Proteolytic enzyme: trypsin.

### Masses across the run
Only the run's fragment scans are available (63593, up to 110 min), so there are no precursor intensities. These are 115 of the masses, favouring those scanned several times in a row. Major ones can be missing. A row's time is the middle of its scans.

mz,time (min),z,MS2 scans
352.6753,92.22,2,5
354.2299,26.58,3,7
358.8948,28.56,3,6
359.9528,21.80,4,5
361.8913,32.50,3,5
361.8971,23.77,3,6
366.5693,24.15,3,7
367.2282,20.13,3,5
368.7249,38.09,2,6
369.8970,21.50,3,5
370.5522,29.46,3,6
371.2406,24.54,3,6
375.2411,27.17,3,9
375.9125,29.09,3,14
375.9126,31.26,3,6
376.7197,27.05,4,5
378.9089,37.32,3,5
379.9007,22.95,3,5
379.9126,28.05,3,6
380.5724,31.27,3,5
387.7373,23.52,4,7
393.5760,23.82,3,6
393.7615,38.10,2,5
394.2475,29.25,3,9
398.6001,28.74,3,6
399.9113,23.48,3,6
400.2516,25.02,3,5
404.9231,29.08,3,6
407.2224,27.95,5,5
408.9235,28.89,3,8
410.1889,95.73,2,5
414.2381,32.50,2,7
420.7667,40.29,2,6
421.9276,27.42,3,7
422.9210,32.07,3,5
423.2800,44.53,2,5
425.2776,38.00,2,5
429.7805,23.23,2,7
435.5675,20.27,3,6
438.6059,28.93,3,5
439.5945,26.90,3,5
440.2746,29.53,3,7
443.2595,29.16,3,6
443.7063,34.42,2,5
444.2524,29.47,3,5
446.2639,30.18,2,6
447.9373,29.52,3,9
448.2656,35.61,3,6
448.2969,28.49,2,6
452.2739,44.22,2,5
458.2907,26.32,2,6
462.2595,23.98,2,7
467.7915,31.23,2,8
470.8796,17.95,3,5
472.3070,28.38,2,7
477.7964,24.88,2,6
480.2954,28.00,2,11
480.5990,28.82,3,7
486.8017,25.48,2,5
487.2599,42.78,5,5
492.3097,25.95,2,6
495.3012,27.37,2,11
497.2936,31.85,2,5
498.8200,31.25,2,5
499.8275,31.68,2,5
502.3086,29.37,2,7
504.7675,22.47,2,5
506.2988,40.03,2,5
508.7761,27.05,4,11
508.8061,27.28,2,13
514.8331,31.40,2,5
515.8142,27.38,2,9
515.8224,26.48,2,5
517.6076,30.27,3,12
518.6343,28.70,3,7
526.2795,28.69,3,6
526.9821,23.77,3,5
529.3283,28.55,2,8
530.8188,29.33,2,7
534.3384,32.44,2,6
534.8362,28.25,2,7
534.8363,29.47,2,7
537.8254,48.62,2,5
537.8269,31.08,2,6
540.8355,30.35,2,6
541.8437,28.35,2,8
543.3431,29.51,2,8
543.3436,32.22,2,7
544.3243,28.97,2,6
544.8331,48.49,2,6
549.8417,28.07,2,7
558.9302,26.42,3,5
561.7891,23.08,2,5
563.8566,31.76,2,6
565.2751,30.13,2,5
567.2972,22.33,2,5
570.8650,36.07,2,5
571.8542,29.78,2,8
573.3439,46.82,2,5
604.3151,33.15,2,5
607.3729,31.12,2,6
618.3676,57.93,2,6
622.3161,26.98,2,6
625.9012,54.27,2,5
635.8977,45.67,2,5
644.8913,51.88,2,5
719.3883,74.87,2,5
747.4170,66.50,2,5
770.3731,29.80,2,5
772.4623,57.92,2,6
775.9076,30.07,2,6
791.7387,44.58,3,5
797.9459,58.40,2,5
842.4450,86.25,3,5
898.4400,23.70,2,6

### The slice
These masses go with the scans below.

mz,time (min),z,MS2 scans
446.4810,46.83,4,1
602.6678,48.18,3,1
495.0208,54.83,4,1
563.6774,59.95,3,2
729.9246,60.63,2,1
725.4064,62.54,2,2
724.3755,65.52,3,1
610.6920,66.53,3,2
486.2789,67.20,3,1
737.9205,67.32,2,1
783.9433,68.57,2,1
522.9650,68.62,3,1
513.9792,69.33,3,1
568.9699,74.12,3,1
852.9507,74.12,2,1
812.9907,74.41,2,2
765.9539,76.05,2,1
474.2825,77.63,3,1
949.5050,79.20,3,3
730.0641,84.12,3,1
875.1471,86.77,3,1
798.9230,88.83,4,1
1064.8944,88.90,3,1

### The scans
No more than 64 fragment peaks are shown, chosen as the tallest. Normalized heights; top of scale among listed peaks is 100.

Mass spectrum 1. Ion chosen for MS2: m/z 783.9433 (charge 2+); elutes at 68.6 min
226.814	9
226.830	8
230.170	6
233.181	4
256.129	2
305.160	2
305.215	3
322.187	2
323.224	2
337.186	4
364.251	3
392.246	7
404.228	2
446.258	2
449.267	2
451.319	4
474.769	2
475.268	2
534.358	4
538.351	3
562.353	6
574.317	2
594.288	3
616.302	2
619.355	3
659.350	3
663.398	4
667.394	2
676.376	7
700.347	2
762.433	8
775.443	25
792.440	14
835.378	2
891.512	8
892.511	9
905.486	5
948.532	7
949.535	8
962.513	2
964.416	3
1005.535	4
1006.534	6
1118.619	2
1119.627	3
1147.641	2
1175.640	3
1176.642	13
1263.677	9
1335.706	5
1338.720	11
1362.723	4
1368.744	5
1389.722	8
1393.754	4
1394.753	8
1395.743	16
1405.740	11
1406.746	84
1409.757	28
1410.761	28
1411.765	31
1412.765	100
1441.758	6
Proposed peptide: (tmtpro)-SGLTEVGPTVFR
Match confidence: 0.99
Could also be: -
Peak annotations:
- 322.187: y2
- 619.355: y5
- 676.376: y6
- 775.443: y7
- 1005.535: y9
- 1118.619: y10
- 1175.640: y11
- 392.246: b1
- 449.267: b2
- 562.353: b3
- 663.398: b4
- 792.440: b5
- 891.512: b6
- 948.532: b7
- 305.160: y2-17
- 404.228: y3-17
- 659.350: y6-17
- 364.251: a1
- 534.358: a3
- 305.215: cleaved tag
- 892.511: b6 13C
- 949.535: b7 13C
- 1006.534: y9 13C

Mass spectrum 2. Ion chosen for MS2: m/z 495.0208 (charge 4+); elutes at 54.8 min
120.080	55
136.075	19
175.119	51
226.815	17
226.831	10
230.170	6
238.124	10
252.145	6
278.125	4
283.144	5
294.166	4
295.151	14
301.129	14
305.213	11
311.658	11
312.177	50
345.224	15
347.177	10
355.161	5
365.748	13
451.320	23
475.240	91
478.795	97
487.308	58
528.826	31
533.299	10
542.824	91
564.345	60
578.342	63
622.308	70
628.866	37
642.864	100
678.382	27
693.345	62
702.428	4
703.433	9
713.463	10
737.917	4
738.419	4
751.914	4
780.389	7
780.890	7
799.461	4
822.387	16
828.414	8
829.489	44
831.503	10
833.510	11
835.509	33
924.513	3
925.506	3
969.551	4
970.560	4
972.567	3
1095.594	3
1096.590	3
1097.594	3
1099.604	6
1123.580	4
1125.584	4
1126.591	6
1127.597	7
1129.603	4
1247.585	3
Proposed peptide: (tmtpro)-LGVRPEQAEAFYHR
Match confidence: 0.99
Could also be: -
Peak annotations:
- 175.119: y1
- 312.177: y2
- 475.240: y3
- 238.124: y3^2+
- 622.308: y4
- 311.658: y4^2+
- 693.345: y5
- 347.177: y5^2+
- 822.387: y6
- 1247.585: y10
- 780.389: y13^2+
- 365.748: b4^2+
- 478.795: b6^2+
- 542.824: b7^2+
- 578.342: b8^2+
- 642.864: b9^2+
- 678.382: b10^2+
- 751.914: b11^2+
- 294.166: y2-18
- 295.151: y2-17
- 713.463: b4-17
- 301.129: int YH
- 355.161: int PEQ
- 120.080: imm. F
- 136.075: imm. Y
- 305.213: cleaved tag
- 780.890: y13^2+ 13C

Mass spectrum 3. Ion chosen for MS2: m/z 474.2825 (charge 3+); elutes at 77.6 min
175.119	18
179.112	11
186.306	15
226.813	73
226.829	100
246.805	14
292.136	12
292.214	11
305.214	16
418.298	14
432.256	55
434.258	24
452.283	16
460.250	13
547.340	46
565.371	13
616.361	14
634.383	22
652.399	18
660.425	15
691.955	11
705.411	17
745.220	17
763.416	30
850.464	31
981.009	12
Proposed peptide: (tmtpro)-ELSELIGVTR
Match confidence: 0.99
Could also be: -
Peak annotations:
- 175.119: y1
- 432.256: y4
- 434.258: b1
- 547.340: b2
- 763.416: b4
- 616.361: b3-18
- 305.214: cleaved tag

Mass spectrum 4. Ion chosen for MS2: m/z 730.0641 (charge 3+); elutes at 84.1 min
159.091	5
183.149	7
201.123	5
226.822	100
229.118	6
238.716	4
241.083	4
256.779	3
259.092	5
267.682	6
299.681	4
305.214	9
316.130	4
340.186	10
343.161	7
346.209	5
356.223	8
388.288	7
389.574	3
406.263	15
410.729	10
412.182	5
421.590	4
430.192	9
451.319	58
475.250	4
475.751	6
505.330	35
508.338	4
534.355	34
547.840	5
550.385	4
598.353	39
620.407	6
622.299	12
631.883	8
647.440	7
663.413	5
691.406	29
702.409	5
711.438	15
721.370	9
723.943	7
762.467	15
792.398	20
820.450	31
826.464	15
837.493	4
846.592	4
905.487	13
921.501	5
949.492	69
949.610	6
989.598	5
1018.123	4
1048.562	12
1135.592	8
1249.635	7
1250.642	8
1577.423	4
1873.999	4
Proposed peptide: (tmtpro)-TVWEEVSGGLDIM(ox)K(tmtpro)
Match confidence: 0.99
Could also be: -
Peak annotations:
- 451.319: y1
- 598.353: y2
- 299.681: y2^2+
- 711.438: y3
- 356.223: y3^2+
- 826.464: y4
- 406.263: b1
- 505.330: b2
- 691.406: b3
- 820.450: b4
- 949.492: b5
- 1048.562: b6
- 1135.592: b7
- 1249.635: b9
- 534.355: y2-64
- 267.682: y2-64^2+
- 647.440: y3-64
- 762.467: y4-64
- 989.598: y7-64
- 663.413: a3
- 921.501: a5
- 201.123: int EV-28
- 229.118: int EV
- 241.083: int EE-18
- 259.092: int EE
- 316.130: int WE
- 343.161: int GGLD
- 159.091: imm. W
- 305.214: cleaved tag
- 1250.642: b9 13C

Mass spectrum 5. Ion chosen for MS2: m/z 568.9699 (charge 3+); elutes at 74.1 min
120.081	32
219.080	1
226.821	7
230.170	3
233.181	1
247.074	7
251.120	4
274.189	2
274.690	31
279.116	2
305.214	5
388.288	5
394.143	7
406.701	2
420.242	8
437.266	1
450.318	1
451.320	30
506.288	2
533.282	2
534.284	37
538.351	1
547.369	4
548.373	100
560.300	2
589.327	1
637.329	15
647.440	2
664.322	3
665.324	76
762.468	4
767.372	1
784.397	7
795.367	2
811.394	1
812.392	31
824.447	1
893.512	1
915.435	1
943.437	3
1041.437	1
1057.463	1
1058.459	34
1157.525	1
Proposed peptide: (tmtpro)-DNMFMDVPK(tmtpro)
Match confidence: 0.99
Could also be: -
Peak annotations:
- 451.320: y1
- 548.373: y2
- 274.690: y2^2+
- 647.440: y3
- 762.468: y4
- 893.512: y5
- 420.242: b1
- 534.284: b2
- 665.324: b3
- 812.392: b4
- 943.437: b5
- 1058.459: b6
- 1157.525: b7
- 795.367: b4-17
- 1041.437: b6-17
- 506.288: a2
- 637.329: a3
- 784.397: a4
- 915.435: a5
- 219.080: int MD-28
- 247.074: int MD
- 251.120: int MF-28
- 279.116: int MF
- 394.143: int FMD
- 120.081: imm. F
- 305.214: cleaved tag

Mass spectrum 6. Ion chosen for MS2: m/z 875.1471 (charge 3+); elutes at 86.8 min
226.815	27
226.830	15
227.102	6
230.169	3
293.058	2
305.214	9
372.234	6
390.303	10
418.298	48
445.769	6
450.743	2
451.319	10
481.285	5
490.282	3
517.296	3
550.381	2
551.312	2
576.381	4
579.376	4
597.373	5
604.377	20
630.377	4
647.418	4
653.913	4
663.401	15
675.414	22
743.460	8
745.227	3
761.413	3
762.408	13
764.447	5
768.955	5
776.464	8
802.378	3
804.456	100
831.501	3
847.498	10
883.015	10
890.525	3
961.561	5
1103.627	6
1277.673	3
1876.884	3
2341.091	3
Proposed peptide: (tmtpro)-DPIIFAM(ox)ANPEPEITPDK(tmtpro) selected as M+1
Match confidence: 0.70
Could also be: (tmtpro)-DPIIFAMANP(ox)EPEITPDK(tmtpro) selected as M+1 (0.15)
Same sequence; the site is what is uncertain.
Peak annotations (first sequence):
- 451.319: y1
- 663.401: y3
- 764.447: y4
- 1103.627: y7
- 517.296: b2
- 630.377: b3
- 743.460: b4
- 890.525: b5
- 961.561: b6
- 305.214: cleaved tag

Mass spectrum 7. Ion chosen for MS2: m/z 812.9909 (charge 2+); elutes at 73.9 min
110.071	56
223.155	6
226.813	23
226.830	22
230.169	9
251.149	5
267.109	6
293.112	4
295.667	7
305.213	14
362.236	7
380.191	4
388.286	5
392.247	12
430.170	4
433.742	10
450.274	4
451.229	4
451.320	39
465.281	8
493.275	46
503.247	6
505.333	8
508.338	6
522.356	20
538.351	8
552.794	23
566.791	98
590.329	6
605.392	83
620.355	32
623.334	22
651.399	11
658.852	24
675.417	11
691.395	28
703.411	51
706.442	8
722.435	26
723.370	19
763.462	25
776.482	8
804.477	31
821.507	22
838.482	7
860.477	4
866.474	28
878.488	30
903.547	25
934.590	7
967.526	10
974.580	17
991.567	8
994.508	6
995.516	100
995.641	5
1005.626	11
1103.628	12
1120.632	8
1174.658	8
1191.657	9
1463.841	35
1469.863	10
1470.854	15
Proposed peptide: (tmtpro)-SIDAIVAEAK(tmtpro)
Match confidence: 0.99
Could also be: -
Peak annotations:
- 451.320: y1
- 522.356: y2
- 651.399: y3
- 722.435: y4
- 821.507: y5
- 934.590: y6
- 1005.626: y7
- 392.247: b1
- 505.333: b2
- 620.355: b3
- 691.395: b4
- 804.477: b5
- 903.547: b6
- 974.580: b7
- 1103.628: b8
- 1174.658: b9
- 776.482: a5
- 305.213: cleaved tag

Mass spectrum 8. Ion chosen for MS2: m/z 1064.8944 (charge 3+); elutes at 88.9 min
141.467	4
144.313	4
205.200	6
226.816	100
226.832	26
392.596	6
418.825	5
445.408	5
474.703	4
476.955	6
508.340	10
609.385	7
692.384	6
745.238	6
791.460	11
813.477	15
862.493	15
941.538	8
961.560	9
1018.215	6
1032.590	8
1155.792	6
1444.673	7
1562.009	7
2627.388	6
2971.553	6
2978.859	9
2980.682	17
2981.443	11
Proposed peptide: (tmtpro)-ATSAGVAVAASNGTWDFELVQGFTGK(tmtpro)
Match confidence: 0.90
Could also be: -
Peak annotations:
- 508.340: y2
- 609.385: y3
- 813.477: y5
- 941.538: y6
- 692.384: b5
- 791.460: b6
- 862.493: b7
- 961.560: b8
- 1032.590: b9

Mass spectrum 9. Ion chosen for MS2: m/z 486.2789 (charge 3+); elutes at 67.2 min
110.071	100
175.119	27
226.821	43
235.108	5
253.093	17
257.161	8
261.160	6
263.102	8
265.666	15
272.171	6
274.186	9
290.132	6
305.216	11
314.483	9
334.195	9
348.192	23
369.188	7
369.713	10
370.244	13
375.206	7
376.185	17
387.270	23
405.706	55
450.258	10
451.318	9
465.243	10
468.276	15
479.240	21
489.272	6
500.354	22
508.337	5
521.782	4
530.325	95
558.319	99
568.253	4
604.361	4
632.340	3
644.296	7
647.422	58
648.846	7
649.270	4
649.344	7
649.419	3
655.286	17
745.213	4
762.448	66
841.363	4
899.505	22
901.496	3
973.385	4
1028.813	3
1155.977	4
Proposed peptide: (tmtpro)-N(-nh3)GVHDFILVR
Match confidence: 0.70
Could also be: -
Peak annotations:
- 175.119: y1
- 274.186: y2
- 387.270: y3
- 500.354: y4
- 647.422: y5
- 762.448: y6
- 899.505: y7
- 450.258: y7^2+
- 558.319: b3
- 348.192: b4^2+
- 405.706: b5^2+
- 479.240: b6^2+
- 257.161: y2-17
- 370.244: y3-17
- 530.325: a3
- 235.108: int DF-28
- 253.093: int HD
- 261.160: int FI
- 263.102: int DF
- 376.185: int DFI
- 489.272: int DFIL
- 110.071: imm. H
- 305.216: cleaved tag

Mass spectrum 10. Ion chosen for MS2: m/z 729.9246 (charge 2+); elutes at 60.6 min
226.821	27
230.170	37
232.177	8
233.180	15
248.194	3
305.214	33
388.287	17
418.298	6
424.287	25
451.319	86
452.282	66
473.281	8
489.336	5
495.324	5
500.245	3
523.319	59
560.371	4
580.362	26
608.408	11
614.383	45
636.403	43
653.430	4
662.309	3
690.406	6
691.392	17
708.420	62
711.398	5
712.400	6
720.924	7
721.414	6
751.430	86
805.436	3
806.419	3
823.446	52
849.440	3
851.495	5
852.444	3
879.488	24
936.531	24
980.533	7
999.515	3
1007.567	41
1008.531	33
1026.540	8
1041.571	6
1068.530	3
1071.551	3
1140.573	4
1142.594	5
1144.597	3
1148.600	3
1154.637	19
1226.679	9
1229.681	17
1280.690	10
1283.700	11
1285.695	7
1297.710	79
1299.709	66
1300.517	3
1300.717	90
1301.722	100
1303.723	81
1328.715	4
Proposed peptide: (tmtpro)-FAIDQEK(tmtpro)
Match confidence: 0.99
Could also be: -
Peak annotations:
- 451.319: y1
- 580.362: y2
- 708.420: y3
- 823.446: y4
- 936.531: y5
- 1007.567: y6
- 452.282: b1
- 523.319: b2
- 636.403: b3
- 751.430: b4
- 879.488: b5
- 1008.531: b6
- 690.406: y3-18
- 691.392: y3-17
- 805.436: y4-18
- 806.419: y4-17
- 424.287: a1
- 495.324: a2
- 608.408: a3
- 851.495: a5
- 980.533: a6
- 720.924: prec-18^2+
- 721.414: prec-17^2+
- 305.214: cleaved tag

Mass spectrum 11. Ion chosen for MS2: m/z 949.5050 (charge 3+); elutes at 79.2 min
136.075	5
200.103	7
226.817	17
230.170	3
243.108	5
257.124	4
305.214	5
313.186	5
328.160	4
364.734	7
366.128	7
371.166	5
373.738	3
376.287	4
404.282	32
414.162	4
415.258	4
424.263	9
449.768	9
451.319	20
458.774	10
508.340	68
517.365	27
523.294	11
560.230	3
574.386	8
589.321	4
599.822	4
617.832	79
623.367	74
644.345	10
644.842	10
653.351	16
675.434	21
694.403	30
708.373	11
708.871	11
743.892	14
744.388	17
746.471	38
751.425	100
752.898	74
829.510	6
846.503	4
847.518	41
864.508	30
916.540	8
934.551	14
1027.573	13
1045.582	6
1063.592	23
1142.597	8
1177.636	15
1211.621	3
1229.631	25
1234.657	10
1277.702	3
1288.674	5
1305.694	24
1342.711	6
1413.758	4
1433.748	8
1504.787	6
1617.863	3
Proposed peptide: (tmtpro)-VIGTATSENGAQAISDYLGAN(deam)GK(tmtpro)
Match confidence: 0.99
Could also be: -
Peak annotations:
- 451.319: y1
- 508.340: y2
- 623.367: y3
- 694.403: y4
- 751.425: y5
- 864.508: y6
- 1027.573: y7
- 1142.597: y8
- 1229.631: y9
- 1342.711: y10
- 1413.758: y11
- 404.282: b1
- 517.365: b2
- 574.386: b3
- 675.434: b4
- 746.471: b5
- 847.518: b6
- 934.551: b7
- 1063.592: b8
- 1177.636: b9
- 1234.657: b10
- 1305.694: b11
- 1433.748: b12
- 1504.787: b13
- 1617.863: b14
- 1211.621: y9-18
- 829.510: b6-18
- 916.540: b7-18
- 1045.582: b8-18
- 1288.674: b11-17
- 376.287: a1
- 1277.702: a11
- 200.103: int AQ
- 243.108: int NGA
- 257.124: int GAQ
- 313.186: int QAI
- 328.160: int GAQA
- 366.128: int SDY
- 371.166: int NGAQ
- 136.075: imm. Y
- 305.214: cleaved tag

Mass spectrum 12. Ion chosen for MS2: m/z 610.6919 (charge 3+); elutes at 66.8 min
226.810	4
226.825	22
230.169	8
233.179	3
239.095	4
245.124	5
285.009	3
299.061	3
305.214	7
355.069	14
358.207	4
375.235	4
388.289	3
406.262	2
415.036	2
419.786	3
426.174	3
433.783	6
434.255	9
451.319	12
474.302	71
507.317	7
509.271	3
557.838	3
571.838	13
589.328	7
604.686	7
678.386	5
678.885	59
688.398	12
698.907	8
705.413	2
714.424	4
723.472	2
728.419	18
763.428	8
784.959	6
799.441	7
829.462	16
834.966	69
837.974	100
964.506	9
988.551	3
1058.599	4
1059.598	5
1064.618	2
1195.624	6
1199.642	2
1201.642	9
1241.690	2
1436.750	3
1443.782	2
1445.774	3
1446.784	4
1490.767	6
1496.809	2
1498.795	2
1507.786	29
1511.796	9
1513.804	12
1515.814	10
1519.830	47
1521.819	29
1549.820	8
Proposed peptide: (tmtpro)-EK(tmtpro)FEVDVLSR
Match confidence: 0.99
Could also be: -
Peak annotations:
- 375.235: y3
- 474.302: y4
- 589.328: y5
- 688.398: y6
- 964.506: y8
- 698.907: y9^2+
- 434.255: b1
- 433.783: b2^2+
- 507.317: b3^2+
- 571.838: b4^2+
- 678.885: b6^2+
- 728.419: b7^2+
- 784.959: b8^2+
- 245.124: y2-17
- 358.207: y3-17
- 406.262: a1
- 604.686: prec-18^3+
- 305.214: cleaved tag

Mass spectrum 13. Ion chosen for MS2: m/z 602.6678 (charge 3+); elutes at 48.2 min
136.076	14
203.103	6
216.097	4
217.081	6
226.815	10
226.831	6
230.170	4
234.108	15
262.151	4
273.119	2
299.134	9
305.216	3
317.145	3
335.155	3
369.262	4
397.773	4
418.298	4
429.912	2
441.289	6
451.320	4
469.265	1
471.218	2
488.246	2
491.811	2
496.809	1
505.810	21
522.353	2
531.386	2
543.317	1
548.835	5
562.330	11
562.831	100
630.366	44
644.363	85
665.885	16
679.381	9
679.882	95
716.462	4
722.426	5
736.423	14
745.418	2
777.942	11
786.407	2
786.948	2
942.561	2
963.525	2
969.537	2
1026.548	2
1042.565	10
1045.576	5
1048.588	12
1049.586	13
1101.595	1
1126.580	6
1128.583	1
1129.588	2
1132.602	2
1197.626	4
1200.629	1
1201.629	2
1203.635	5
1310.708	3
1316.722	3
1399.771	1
Proposed peptide: (tmtpro)-K(tmtpro)GSENYALTTN
Match confidence: 0.99
Could also be: -
Peak annotations:
- 234.108: y2
- 335.155: y3
- 369.262: b1^2+
- 397.773: b2^2+
- 441.289: b3^2+
- 505.810: b4^2+
- 562.831: b5^2+
- 644.363: b6^2+
- 679.882: b7^2+
- 736.423: b8^2+
- 786.948: b9^2+
- 216.097: y2-18
- 217.081: y2-17
- 317.145: y3-18
- 496.809: b4-18^2+
- 777.942: b9-18^2+
- 203.103: int TT
- 136.076: imm. Y
- 305.216: cleaved tag

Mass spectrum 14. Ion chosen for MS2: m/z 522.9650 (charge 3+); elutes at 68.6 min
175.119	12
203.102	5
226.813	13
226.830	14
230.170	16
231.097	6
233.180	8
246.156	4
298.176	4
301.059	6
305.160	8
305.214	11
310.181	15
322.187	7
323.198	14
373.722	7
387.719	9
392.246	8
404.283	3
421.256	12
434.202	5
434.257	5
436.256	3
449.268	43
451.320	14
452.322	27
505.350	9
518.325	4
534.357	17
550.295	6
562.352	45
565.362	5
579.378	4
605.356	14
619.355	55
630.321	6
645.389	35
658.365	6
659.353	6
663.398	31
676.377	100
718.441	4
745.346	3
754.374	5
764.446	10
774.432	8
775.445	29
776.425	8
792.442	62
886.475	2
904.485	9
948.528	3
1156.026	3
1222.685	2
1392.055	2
Same neutral mass as scan 1, at another charge and at about the same time. The peaks in common include scan 1's b3, b4, b5, b7, y2, y5, y6 and y7.
Proposed peptide: (tmtpro)-SGLTEVGPTVFR
Match confidence: 0.99
Could also be: -
Peak annotations:
- 175.119: y1
- 322.187: y2
- 421.256: y3
- 619.355: y5
- 310.181: y5^2+
- 676.377: y6
- 775.445: y7
- 904.485: y8
- 392.246: b1
- 449.268: b2
- 562.352: b3
- 663.398: b4
- 792.442: b5
- 948.528: b7
- 305.160: y2-17
- 658.365: y6-18
- 659.353: y6-17
- 886.475: y8-18
- 645.389: b4-18
- 774.432: b5-18
- 534.357: a3
- 764.446: a5
- 203.102: int TE-28
- 231.097: int TE
- 298.176: int PTV
- 305.214: cleaved tag

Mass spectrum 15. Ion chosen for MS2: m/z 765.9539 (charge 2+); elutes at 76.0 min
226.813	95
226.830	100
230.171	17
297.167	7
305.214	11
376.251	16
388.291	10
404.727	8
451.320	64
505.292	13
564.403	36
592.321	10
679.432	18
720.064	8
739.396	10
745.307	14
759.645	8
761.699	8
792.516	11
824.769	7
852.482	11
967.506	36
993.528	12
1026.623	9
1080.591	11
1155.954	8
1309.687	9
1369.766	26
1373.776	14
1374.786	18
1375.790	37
Proposed peptide: (tmtpro)-AESFIDLK(tmtpro)
Match confidence: 0.99
Could also be: -
Peak annotations:
- 451.320: y1
- 564.403: y2
- 679.432: y3
- 792.516: y4
- 1026.623: y6
- 376.251: b1
- 505.292: b2
- 592.321: b3
- 739.396: b4
- 852.482: b5
- 967.506: b6
- 1080.591: b7
- 305.214: cleaved tag

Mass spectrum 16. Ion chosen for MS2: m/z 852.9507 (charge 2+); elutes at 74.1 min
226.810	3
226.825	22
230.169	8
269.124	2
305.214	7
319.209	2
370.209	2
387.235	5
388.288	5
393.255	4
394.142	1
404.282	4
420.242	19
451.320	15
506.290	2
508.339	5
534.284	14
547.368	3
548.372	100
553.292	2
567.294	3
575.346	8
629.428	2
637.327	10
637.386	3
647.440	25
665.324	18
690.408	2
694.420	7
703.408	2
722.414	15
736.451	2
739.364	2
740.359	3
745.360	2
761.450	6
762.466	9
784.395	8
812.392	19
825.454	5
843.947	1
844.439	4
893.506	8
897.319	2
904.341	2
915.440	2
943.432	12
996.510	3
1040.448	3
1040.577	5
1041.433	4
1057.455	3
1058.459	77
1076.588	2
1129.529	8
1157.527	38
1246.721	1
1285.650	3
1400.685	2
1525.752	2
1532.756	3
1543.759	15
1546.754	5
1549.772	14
Same neutral mass as scan 5, in a different charge state and at about the same time. Recurring here: scan 5's b5, b6, b7, y1, y2, y3, y4 and y5.
Proposed peptide: (tmtpro)-DNMFMDVPK(tmtpro)
Match confidence: 0.99
Could also be: -
Peak annotations:
- 451.320: y1
- 548.372: y2
- 647.440: y3
- 762.466: y4
- 893.506: y5
- 1040.577: y6
- 1285.650: y8
- 420.242: b1
- 534.284: b2
- 665.324: b3
- 812.392: b4
- 943.432: b5
- 1058.459: b6
- 1157.527: b7
- 629.428: y3-18
- 1040.448: b6-18
- 1041.433: b6-17
- 506.290: a2
- 637.327: a3
- 784.395: a4
- 915.440: a5
- 1129.529: a7
- 843.947: prec-18^2+
- 844.439: prec-17^2+
- 394.142: int FMD
- 305.214: cleaved tag
Looks chimeric with: (tmtpro)-LNSAAISDYAPNGLQVEGK(tmtpro) (3+, m/z 852.47): y2 508.339, y3 637.386, b4 690.408, y4 736.451, b5 761.450, b8 1076.588

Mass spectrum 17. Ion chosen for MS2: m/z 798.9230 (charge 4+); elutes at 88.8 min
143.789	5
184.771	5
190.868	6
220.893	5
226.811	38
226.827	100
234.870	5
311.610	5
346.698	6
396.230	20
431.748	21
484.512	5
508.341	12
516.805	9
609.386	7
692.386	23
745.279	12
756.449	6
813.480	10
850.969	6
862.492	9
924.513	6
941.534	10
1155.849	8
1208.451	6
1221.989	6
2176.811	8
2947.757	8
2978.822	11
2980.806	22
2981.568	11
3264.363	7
The same neutral mass as scan 8, in a different charge state and at about the same time. Shared peaks include scan 8's b5, b7, y2, y3, y5 and y6.
Proposed peptide: (tmtpro)-ATSAGVAVAASNGTWDFELVQGFTGK(tmtpro)
Match confidence: 0.90
Could also be: -
Peak annotations:
- 508.341: y2
- 609.386: y3
- 756.449: y4
- 813.480: y5
- 941.534: y6
- 692.386: b5
- 862.492: b7
- 924.513: y6-17

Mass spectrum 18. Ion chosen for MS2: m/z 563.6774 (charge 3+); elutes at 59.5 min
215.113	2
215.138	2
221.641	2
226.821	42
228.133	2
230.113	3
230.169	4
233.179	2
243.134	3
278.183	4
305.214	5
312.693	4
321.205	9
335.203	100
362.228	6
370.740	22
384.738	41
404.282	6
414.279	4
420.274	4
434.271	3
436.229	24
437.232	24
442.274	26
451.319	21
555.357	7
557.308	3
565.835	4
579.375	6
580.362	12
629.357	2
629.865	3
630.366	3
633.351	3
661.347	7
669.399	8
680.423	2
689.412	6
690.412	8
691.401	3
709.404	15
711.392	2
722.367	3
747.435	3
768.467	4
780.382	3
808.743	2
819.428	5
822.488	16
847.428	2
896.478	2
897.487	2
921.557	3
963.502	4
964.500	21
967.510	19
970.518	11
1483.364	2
Proposed peptide: (tmtpro)-HINVVLEEK(tmtpro)
Match confidence: 0.99
Could also be: -
Peak annotations:
- 451.319: y1
- 580.362: y2
- 709.404: y3
- 822.488: y4
- 921.557: y5
- 442.274: b1
- 221.641: b1^2+
- 555.357: b2
- 278.183: b2^2+
- 669.399: b3
- 335.203: b3^2+
- 768.467: b4
- 384.738: b4^2+
- 434.271: b5^2+
- 691.401: y3-18
- 414.279: a1
- 215.138: int LE-28
- 228.133: int IN
- 243.134: int LE
- 305.214: cleaved tag

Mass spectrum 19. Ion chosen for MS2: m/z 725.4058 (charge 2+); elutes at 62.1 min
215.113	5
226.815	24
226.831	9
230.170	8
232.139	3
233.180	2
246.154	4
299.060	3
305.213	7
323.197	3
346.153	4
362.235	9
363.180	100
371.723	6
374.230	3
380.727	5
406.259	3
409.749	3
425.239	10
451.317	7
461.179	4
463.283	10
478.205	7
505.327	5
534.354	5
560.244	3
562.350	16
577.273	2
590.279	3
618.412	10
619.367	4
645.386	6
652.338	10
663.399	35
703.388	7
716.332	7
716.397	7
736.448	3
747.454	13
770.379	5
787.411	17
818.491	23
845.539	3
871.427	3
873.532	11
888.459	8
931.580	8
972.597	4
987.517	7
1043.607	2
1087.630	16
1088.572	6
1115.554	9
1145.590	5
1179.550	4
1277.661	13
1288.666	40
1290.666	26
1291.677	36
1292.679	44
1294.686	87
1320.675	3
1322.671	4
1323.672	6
Proposed peptide: (tmtpro)-GTVTPIVDMGR
Match confidence: 0.99
Could also be: -
Peak annotations:
- 232.139: y2
- 363.180: y3
- 478.205: y4
- 577.273: y5
- 787.411: y7
- 888.459: y8
- 987.517: y9
- 1088.572: y10
- 362.235: b1
- 463.283: b2
- 562.350: b3
- 663.399: b4
- 873.532: b6
- 972.597: b7
- 1087.630: b8
- 215.113: y2-17
- 346.153: y3-17
- 461.179: y4-17
- 560.244: y5-17
- 770.379: y7-17
- 871.427: y8-17
- 645.386: b4-18
- 534.354: a3
- 845.539: a6
- 716.397: prec-18^2+
- 425.239: int PIVD
- 305.213: cleaved tag
Looks chimeric with: (tmtpro)-TVLEALPAASHPM(ox)DVM(ox)R (3+, m/z 725.38): b2 505.327, b3 618.412, b4 747.454, b5 818.491, b6 931.580

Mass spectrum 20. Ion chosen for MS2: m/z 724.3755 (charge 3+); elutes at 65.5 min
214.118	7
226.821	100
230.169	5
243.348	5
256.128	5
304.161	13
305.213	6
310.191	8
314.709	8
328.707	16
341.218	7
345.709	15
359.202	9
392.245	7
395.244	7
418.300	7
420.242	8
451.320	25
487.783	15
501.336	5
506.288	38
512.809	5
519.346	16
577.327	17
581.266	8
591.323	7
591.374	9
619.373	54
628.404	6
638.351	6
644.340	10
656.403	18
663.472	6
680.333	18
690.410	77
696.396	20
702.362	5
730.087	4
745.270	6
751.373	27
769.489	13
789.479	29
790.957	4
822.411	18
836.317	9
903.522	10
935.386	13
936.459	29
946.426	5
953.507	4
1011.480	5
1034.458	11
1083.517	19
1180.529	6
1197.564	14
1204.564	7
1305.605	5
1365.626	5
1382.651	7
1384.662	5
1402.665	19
Proposed peptide: (tmtpro)-SNLAVNANFNAAVNYER
Match confidence: 0.99
Could also be: -
Peak annotations:
- 304.161: y2
- 581.266: y4
- 680.333: y5
- 751.373: y6
- 822.411: y7
- 936.459: y8
- 1083.517: y9
- 1197.564: y10
- 1382.651: y12
- 392.245: b1
- 506.288: b2
- 619.373: b3
- 690.410: b4
- 789.479: b5
- 903.522: b6
- 1180.529: y10-17
- 1365.626: y12-17
- 591.374: a3
- 214.118: int VN
- 305.213: cleaved tag

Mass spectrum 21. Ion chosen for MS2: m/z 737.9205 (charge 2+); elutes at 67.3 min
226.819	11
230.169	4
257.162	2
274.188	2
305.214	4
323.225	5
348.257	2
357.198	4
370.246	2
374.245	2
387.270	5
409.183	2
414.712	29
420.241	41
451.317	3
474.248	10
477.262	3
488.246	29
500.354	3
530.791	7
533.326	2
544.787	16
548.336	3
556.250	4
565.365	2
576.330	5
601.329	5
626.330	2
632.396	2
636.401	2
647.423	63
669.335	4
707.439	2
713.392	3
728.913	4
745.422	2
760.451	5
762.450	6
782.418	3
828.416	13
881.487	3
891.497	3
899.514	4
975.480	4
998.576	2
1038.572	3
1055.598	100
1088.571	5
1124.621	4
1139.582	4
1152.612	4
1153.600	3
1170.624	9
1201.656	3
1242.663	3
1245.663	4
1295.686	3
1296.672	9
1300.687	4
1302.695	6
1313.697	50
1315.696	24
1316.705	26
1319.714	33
Proposed peptide: (tmtpro)-N(deam)GVHDFILVR
Match confidence: 0.99
Could also be: -
Peak annotations:
- 274.188: y2
- 387.270: y3
- 500.354: y4
- 647.423: y5
- 762.450: y6
- 899.514: y7
- 998.576: y8
- 1055.598: y9
- 420.241: b1
- 477.262: b2
- 576.330: b3
- 713.392: b4
- 828.416: b5
- 414.712: b5^2+
- 975.480: b6
- 488.246: b6^2+
- 1088.571: b7
- 544.787: b7^2+
- 1201.656: b8
- 601.329: b8^2+
- 257.162: y2-17
- 370.246: y3-17
- 745.422: y6-17
- 1038.572: y9-17
- 548.336: a3
- 728.913: prec-18^2+
- 374.245: int FIL
- 409.183: int GVHD
- 305.214: cleaved tag

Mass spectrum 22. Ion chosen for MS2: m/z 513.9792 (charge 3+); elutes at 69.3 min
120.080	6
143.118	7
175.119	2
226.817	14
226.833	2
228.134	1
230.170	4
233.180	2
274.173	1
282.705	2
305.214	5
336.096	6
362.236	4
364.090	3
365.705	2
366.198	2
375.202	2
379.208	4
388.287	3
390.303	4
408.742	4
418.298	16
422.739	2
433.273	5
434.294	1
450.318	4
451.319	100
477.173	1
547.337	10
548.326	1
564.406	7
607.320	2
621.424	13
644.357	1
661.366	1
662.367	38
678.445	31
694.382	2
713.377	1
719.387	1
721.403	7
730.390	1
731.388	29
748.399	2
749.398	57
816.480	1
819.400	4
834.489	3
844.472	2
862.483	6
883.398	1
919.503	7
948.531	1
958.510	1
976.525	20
Proposed peptide: (tmtpro)-LEN(deam)SLGGIK(tmtpro)
Match confidence: 0.99
Could also be: -
Peak annotations:
- 451.319: y1
- 564.406: y2
- 282.705: y2^2+
- 621.424: y3
- 678.445: y4
- 418.298: b1
- 547.337: b2
- 662.367: b3
- 749.398: b4
- 862.483: b5
- 919.503: b6
- 976.525: b7
- 434.294: y1-17
- 644.357: b3-18
- 731.388: b4-18
- 844.472: b5-18
- 958.510: b7-18
- 390.303: a1
- 721.403: a4
- 834.489: a5
- 948.531: a7
- 228.134: int LGG
- 305.214: cleaved tag

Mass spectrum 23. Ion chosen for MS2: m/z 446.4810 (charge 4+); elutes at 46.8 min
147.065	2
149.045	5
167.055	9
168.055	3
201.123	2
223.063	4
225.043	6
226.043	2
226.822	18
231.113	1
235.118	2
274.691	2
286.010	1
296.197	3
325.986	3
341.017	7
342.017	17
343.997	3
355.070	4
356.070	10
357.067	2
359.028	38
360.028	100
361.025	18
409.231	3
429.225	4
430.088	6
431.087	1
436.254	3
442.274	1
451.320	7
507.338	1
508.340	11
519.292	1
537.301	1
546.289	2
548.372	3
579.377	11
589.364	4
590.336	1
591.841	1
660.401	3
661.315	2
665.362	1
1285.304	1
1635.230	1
Proposed peptide: (tmtpro)-MTQFNPVDHPHR
Match confidence: 0.90
Could also be: -
Peak annotations:
- 409.231: y3
- 546.289: y4
- 661.315: y5
- 429.225: y7^2+
- 436.254: b1
- 537.301: b2
- 665.362: b3
- 519.292: b2-18

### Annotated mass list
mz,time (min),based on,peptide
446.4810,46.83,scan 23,(tmtpro)-MTQFNPVDHPHR
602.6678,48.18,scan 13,(tmtpro)-K(tmtpro)GSENYALTTN
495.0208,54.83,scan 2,(tmtpro)-LGVRPEQAEAFYHR
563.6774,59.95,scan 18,(tmtpro)-HINVVLEEK(tmtpro)
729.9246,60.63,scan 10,(tmtpro)-FAIDQEK(tmtpro)
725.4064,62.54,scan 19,(tmtpro)-GTVTPIVDMGR
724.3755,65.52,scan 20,(tmtpro)-SNLAVNANFNAAVNYER
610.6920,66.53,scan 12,(tmtpro)-EK(tmtpro)FEVDVLSR
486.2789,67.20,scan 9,(tmtpro)-N(-nh3)GVHDFILVR (uncertain)
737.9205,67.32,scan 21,(tmtpro)-N(deam)GVHDFILVR
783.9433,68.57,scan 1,(tmtpro)-SGLTEVGPTVFR
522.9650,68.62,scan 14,(tmtpro)-SGLTEVGPTVFR
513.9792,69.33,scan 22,(tmtpro)-LEN(deam)SLGGIK(tmtpro)
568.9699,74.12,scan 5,(tmtpro)-DNMFMDVPK(tmtpro)
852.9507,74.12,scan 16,(tmtpro)-DNMFMDVPK(tmtpro)
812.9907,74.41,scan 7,(tmtpro)-SIDAIVAEAK(tmtpro)
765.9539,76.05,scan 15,(tmtpro)-AESFIDLK(tmtpro)
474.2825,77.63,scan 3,(tmtpro)-ELSELIGVTR
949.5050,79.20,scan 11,(tmtpro)-VIGTATSENGAQAISDYLGAN(deam)GK(tmtpro)
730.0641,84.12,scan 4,(tmtpro)-TVWEEVSGGLDIM(ox)K(tmtpro)
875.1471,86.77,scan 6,(tmtpro)-DPIIFAM(ox)ANPEPEITPDK(tmtpro) selected as M+1 (site uncertain)
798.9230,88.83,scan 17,(tmtpro)-ATSAGVAVAASNGTWDFELVQGFTGK(tmtpro)
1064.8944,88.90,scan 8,(tmtpro)-ATSAGVAVAASNGTWDFELVQGFTGK(tmtpro)